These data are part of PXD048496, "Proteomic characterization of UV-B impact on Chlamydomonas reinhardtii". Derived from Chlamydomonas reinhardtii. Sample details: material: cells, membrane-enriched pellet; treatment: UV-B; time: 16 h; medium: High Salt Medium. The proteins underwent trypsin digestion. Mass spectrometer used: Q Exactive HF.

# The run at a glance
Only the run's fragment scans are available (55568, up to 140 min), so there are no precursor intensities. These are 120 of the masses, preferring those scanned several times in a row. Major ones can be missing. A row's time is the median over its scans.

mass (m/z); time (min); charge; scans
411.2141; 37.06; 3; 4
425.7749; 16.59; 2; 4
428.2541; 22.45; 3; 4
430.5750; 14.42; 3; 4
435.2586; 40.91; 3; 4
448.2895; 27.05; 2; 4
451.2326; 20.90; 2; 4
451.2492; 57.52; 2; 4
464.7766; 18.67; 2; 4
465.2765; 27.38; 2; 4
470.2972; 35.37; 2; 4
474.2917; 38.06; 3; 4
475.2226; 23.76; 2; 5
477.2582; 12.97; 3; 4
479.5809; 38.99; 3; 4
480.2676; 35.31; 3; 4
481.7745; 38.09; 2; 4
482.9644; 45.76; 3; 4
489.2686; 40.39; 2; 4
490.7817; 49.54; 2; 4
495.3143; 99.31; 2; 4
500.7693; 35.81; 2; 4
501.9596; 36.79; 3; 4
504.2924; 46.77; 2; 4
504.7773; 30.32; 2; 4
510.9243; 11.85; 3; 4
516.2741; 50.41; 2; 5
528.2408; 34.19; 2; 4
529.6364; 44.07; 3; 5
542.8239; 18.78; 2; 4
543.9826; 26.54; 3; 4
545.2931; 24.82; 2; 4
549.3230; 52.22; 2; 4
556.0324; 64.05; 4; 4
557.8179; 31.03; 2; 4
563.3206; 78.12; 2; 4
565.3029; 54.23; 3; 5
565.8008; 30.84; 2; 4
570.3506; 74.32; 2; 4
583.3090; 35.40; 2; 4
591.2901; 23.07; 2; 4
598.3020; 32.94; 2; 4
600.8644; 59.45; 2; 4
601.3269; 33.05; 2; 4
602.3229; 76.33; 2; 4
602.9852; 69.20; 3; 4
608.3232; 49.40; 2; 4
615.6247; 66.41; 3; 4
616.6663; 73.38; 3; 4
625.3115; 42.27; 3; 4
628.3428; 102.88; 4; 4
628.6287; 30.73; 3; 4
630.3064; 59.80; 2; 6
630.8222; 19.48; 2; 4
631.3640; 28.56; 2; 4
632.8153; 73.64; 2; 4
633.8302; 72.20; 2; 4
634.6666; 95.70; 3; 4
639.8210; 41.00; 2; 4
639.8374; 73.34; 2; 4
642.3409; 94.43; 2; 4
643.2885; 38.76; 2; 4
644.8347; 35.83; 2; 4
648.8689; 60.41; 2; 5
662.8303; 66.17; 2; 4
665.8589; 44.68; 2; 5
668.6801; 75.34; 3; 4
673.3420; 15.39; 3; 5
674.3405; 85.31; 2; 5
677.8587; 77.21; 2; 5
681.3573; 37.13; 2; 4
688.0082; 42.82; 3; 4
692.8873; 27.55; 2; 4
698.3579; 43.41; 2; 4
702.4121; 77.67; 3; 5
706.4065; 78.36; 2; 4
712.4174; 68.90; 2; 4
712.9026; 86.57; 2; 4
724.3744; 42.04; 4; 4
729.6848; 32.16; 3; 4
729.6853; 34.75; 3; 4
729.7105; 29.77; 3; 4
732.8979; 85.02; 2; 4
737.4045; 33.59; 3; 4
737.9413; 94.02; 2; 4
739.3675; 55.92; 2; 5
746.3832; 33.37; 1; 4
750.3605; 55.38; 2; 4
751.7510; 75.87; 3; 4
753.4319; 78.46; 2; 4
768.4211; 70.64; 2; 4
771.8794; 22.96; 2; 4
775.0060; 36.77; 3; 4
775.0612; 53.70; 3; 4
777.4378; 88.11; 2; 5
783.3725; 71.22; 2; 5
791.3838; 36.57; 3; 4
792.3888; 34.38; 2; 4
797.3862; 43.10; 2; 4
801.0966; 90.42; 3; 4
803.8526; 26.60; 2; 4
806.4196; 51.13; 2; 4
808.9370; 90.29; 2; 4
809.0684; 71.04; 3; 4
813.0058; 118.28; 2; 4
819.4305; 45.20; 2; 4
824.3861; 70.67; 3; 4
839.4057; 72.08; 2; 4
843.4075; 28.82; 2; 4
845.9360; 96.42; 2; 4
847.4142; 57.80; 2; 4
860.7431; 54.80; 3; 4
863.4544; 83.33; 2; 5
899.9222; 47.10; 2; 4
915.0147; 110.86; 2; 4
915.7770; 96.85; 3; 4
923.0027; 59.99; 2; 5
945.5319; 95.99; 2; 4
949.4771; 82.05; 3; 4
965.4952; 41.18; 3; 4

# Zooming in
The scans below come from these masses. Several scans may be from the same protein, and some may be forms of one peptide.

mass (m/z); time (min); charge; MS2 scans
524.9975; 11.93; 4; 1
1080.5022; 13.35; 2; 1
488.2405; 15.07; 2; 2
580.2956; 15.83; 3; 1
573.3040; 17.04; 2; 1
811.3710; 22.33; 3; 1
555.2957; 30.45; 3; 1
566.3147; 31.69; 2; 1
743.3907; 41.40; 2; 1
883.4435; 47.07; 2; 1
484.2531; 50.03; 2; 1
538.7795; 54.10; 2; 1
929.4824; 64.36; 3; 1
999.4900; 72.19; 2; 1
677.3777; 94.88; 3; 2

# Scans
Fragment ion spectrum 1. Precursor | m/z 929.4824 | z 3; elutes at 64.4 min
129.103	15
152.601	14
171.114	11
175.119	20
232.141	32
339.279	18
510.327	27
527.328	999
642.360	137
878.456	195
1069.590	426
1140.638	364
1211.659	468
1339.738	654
Fragment ions:
y1 175.12
y2 232.14
y5 527.33
y6 642.36
y10 1069.59
y11 1140.64
y12 1211.66
y13 1339.74
a2 171.11
Matches: {"TPTLQEYGTNLTQQAAEGKLDPVVGR": 0.90}

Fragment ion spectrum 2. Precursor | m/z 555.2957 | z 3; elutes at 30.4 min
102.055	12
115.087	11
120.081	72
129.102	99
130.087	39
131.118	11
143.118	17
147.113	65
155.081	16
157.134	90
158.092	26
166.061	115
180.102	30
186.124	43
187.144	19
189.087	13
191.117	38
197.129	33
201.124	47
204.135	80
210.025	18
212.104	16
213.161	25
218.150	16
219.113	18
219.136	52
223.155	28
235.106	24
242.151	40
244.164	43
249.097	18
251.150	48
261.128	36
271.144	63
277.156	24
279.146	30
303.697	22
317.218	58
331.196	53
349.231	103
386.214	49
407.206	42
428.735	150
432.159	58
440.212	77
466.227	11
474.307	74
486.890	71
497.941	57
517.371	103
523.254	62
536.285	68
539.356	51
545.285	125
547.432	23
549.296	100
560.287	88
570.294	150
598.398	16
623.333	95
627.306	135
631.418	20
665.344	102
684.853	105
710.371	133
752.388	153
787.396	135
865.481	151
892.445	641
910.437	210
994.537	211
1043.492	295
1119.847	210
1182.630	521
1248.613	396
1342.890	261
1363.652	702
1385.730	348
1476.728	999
Fragment ions:
y1 147.11
y2 204.14
y3 317.22
y12 1385.73
b1 166.06
b2 279.15
b3 407.21
b9(2+) 545.29
y1-H2O 129.10
y1-NH3 130.09
y2-H2O 186.12
y12-NH3(2+) 684.85
b9-H2O(2+) 536.29
b11-H2O(2+) 665.34
a2 251.15
precursor-H2O(3+) 549.30
immonium E 102.06
Matches: {"(fo)-HIQLAIRNDEELGK": 0.80, "something unlisted": 0.20}

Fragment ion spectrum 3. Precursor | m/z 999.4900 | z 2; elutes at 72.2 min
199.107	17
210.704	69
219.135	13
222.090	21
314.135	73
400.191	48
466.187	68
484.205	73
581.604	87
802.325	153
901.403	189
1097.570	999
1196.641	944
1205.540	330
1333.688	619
Fragment ions:
y9 1097.57
y10 1196.64
y11 1333.69
b2 199.11
b3 314.14
b8 901.40
b5-H2O 484.21
Matches: {"(fo)-GLDSTYHVVVNNFYVSR": 0.35, "something unlisted": 0.65}

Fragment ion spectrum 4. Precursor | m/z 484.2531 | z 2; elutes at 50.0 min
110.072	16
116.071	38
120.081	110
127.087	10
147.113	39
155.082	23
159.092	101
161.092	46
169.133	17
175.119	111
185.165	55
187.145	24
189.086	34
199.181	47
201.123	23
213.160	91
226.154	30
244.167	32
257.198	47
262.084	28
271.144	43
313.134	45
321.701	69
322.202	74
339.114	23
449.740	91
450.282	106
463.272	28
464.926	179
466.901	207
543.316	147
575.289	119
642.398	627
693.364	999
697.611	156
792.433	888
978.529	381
Fragment ions: -
Matches: unidentified

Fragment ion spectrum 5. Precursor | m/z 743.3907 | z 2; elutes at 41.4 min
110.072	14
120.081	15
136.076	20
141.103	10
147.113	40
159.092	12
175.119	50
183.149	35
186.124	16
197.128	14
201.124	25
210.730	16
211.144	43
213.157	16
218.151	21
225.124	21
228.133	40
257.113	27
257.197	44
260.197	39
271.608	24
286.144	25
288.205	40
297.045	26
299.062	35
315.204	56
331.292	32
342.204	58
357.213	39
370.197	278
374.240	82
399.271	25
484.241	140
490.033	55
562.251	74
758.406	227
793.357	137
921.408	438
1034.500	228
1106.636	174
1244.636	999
Fragment ions:
y1 175.12
y7 793.36
y9 921.41
y10 1034.50
y12 1244.64
b2-NH3 225.12
int PL-CO 183.15
int PL 211.14
Matches: {"LQPLLGASAEEMAR": 0.90}

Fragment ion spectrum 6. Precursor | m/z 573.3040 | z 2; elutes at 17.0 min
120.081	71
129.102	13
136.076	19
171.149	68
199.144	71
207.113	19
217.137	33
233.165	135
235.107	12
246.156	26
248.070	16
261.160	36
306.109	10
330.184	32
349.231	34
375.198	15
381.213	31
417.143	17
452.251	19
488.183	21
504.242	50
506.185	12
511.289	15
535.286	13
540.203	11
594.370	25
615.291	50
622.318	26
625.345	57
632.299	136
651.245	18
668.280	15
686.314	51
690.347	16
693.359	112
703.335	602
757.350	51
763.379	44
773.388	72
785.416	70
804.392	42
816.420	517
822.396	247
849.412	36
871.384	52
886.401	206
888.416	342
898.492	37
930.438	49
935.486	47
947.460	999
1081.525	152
Fragment ions:
y2 246.16
y3 375.20
y4 504.24
y5 632.30
y6 703.34
y7 816.42
y8 947.46
b2 199.14
b3 330.18
y6-NH3 686.31
y8-NH3 930.44
a2 171.15
Matches: {"VVMLAQEEAR": 0.99}
Likely interfering peptide: FLEASM(ox)AYAK [z=2] - b2 261.16, y3 381.21, y4 452.25, y7 757.35, y8 886.40

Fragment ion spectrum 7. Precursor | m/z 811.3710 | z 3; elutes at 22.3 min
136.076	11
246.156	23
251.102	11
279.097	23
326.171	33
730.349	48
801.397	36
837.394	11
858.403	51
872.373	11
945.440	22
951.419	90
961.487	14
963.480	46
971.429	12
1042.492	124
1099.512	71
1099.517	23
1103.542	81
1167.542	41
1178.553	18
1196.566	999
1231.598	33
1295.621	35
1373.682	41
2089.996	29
Fragment ions: -
Matches: unassigned

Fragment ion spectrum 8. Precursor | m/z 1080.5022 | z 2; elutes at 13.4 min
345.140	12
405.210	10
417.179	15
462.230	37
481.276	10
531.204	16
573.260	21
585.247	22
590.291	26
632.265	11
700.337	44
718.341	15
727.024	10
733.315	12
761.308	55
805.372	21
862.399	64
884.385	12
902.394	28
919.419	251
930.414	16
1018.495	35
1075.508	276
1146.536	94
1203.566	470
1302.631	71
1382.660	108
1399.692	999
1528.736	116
Fragment ions:
y4 405.21
y5 462.23
y6 590.29
y7 718.34
y8 805.37
y9 862.40
y10 919.42
y11 1018.50
y12 1075.51
y13 1146.54
y14 1203.57
y15 1302.63
y16 1399.69
y16(2+) 700.34
y17 1528.74
b4 417.18
b6 632.27
b7 761.31
y6-NH3 573.26
y10-NH3 902.39
y16-NH3 1382.66
a7 733.32
int ESQ 345.14
int PVGAGV 481.28
Matches: {"MVGESQEPVGAGVGGSQQGGSNK": 0.99}

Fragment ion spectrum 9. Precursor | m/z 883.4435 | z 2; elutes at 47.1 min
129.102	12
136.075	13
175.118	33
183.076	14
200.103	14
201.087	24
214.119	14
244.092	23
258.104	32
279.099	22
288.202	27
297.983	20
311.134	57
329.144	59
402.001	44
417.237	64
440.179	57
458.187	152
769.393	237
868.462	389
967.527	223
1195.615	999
Fragment ions:
y1 175.12
y2 288.20
y6 769.39
y7 868.46
y8 967.53
y10 1195.62
b2 201.09
b3 329.14
b4 458.19
b2-H2O 183.08
b3-H2O 311.13
b4-H2O 440.18
int NV 214.12
Matches: {"(fo)-ATQEINNVVSQHELR": 0.85, "something unlisted": 0.15}

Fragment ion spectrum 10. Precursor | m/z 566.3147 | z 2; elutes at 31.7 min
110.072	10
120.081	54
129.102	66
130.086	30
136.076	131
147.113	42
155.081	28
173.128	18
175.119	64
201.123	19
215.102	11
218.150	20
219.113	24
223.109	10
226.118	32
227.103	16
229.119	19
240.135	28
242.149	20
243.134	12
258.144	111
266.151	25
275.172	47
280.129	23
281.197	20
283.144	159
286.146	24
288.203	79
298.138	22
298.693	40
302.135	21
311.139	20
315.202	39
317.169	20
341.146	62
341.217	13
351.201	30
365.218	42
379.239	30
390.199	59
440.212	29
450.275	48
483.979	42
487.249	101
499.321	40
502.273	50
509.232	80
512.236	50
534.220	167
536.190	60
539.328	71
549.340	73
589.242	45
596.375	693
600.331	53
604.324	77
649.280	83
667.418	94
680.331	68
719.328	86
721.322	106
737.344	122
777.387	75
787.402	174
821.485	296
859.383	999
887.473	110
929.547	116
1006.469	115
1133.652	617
Fragment ions:
y1 147.11
y2 218.15
y5 499.32
y6 596.38
y6(2+) 298.69
y7 667.42
y9 821.49
b2 311.14
y1-H2O 129.10
y1-NH3 130.09
y2-NH3 201.12
a2 283.14
int GPA 226.12
int PAP 266.15
immonium F 120.08
immonium Y 136.08
Matches: {"YFGPAPPALAK": 0.90}

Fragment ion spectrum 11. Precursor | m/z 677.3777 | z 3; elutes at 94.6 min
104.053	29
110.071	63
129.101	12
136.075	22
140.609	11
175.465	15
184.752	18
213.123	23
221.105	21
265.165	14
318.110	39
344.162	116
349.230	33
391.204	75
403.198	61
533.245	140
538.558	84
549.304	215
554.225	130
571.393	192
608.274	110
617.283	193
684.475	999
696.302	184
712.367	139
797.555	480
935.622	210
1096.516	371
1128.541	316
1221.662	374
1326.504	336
Fragment ions:
y5 571.39
y6 684.48
y7 797.56
b5 533.25
b6 696.30
b10 1096.52
b11(2+) 617.28
b11-H2O(2+) 608.27
immonium H 110.07
immonium Y 136.08
Matches: {"(pyro)-QLGHNYIGTEHILLGLLR": 0.90}

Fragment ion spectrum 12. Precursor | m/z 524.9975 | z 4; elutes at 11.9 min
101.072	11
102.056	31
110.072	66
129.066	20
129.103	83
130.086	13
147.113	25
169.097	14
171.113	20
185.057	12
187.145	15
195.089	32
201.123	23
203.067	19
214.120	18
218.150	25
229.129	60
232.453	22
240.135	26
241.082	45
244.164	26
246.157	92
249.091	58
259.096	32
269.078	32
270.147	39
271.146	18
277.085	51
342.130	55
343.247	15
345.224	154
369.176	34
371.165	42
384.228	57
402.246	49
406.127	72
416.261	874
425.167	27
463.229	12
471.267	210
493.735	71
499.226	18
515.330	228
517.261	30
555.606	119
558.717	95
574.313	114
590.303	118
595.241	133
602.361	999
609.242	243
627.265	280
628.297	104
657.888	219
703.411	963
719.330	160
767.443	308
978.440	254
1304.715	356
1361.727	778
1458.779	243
Fragment ions:
y2 246.16
y3 345.22
y4 416.26
y5 515.33
y6 602.36
y7 703.41
y11(2+) 574.31
b2 277.09
b3 406.13
y2-NH3 229.13
b3-CH4SO 342.13
a2 249.09
int VA 171.11
int HG 195.09
immonium Q 101.07
immonium E 102.06
immonium H 110.07
Matches: {"M(ox)EEEASEQHGHITSVAVAR": 0.99}

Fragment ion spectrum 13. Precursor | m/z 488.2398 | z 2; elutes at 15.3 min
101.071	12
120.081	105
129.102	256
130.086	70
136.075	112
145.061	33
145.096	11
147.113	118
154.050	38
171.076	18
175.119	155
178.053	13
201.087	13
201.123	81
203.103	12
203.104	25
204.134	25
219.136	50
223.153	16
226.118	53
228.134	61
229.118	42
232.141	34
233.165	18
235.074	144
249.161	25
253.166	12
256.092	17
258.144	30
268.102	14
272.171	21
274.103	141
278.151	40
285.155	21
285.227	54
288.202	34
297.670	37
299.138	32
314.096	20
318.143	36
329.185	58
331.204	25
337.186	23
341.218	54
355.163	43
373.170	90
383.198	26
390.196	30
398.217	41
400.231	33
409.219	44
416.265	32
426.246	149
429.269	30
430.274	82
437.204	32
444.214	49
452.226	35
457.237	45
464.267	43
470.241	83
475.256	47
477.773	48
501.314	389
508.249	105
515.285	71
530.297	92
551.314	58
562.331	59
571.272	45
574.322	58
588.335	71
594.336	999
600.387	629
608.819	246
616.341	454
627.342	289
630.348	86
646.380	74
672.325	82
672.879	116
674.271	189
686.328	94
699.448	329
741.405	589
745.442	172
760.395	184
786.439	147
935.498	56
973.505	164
Fragment ions:
y1 175.12
y2 232.14
y4 426.25
y6 594.34
y6(2+) 297.67
y7 741.41
b2 235.07
y4-NH3 409.22
b2-CH4SO 171.08
b3-CH4SO 318.14
immonium F 120.08
Matches: {"SM(ox)FPAPPGR": 0.95}

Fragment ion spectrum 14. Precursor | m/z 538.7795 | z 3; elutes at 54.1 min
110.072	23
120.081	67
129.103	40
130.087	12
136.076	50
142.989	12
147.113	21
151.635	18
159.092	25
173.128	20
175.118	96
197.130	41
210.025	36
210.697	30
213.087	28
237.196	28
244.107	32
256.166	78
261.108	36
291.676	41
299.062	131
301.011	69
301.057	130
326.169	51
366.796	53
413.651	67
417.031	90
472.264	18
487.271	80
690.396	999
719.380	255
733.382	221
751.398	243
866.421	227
Fragment ions: -
Matches: unidentified

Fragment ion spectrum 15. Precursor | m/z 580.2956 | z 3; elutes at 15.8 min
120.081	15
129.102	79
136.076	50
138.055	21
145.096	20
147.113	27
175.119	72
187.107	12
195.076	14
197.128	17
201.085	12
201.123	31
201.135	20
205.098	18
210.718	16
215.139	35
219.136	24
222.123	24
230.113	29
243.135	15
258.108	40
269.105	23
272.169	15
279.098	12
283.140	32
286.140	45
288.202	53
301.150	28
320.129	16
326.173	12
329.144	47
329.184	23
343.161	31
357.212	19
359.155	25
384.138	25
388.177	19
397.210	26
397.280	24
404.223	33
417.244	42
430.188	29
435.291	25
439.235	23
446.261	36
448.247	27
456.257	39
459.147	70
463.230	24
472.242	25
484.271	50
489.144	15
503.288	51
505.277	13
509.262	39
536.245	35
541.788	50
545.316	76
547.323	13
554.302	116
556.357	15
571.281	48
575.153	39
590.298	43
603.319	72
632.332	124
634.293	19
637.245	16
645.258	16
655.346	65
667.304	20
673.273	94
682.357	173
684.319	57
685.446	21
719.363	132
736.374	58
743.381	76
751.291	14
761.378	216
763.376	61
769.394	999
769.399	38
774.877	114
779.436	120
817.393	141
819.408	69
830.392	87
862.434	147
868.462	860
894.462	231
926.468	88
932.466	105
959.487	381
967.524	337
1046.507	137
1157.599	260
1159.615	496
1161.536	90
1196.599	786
Relative to scan 9, this peptide measures about 27.01 Da lighter. Shared peaks include that scan's y1, y2, y6, y7 and y8.
Fragment ions:
y1 175.12
y2 288.20
y3 417.24
y4 554.30
y5 682.36
y6 769.39
y7 868.46
y8 967.52
y8(2+) 484.27
y9(2+) 541.79
y10 1196.60
y11(2+) 655.35
b3 301.15
b4 430.19
b3-H2O 283.14
a2 145.10
int VS 187.11
int EI-CO 215.14
int TQ 230.11
int EI 243.14
int QE 258.11
int NN(deam)V 329.14
int INN(deam) 343.16
int TQE 359.16
int TQEI 472.24
Matches: {"ATQEINN(deam)VVSQHELR": 0.80, "ATQEIN(deam)NVVSQHELR": 0.15}
Localization is not certain.

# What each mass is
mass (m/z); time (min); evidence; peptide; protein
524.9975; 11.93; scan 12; M(ox)EEEASEQHGHITSVAVAR; Uncharacterized protein (A8J3X9)
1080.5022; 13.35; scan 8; MVGESQEPVGAGVGGSQQGGSNK; Clp R domain-containing protein (A0A2K3CMT5)
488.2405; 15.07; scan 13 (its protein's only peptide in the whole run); SM(ox)FPAPPGR; C2 domain-containing protein (A0A2K3D5L8) (rests on one peptide)
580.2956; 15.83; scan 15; ATQEINN(deam)VVSQHELR (site uncertain); atpF
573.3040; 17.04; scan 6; VVMLAQEEAR; Clp R domain-containing protein (A0A2K3CMT5)
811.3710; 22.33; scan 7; unassigned; -
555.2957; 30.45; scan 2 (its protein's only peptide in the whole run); (fo)-HIQLAIRNDEELGK (uncertain); H2A-II, if the peptide is right (rests on one peptide)
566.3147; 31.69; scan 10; YFGPAPPALAK; Uncharacterized protein (A8J3X9)
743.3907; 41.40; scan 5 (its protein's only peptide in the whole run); LQPLLGASAEEMAR; ubiquitinyl hydrolase 1 (A0A2K3DKA3) (rests on one peptide)
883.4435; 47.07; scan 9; (fo)-ATQEINNVVSQHELR; atpF
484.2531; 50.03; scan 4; unassigned; -
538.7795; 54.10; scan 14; unassigned; -
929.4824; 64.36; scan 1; TPTLQEYGTNLTQQAAEGKLDPVVGR; Clp R domain-containing protein (A0A2K3CMT5)
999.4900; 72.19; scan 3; (fo)-GLDSTYHVVVNNFYVSR (only a guess); atpF, if the peptide is right
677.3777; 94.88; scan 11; (pyro)-QLGHNYIGTEHILLGLLR; Clp R domain-containing protein (A0A2K3CMT5)

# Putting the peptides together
- Scans 1, 6, 8 and 11: 4 peptides of Clp R domain-containing protein (CHLRE_43g760497v5, A0A2K3CMT5). These scans cover residues 85-94, 170-187 and 214-262 of its 271 residues.
- Scans 10 and 12: 2 peptides of Uncharacterized protein (CHLRE_08g364450v5, A8J3X9). These scans cover residues 61-79 and 150-160 of its 180 residues.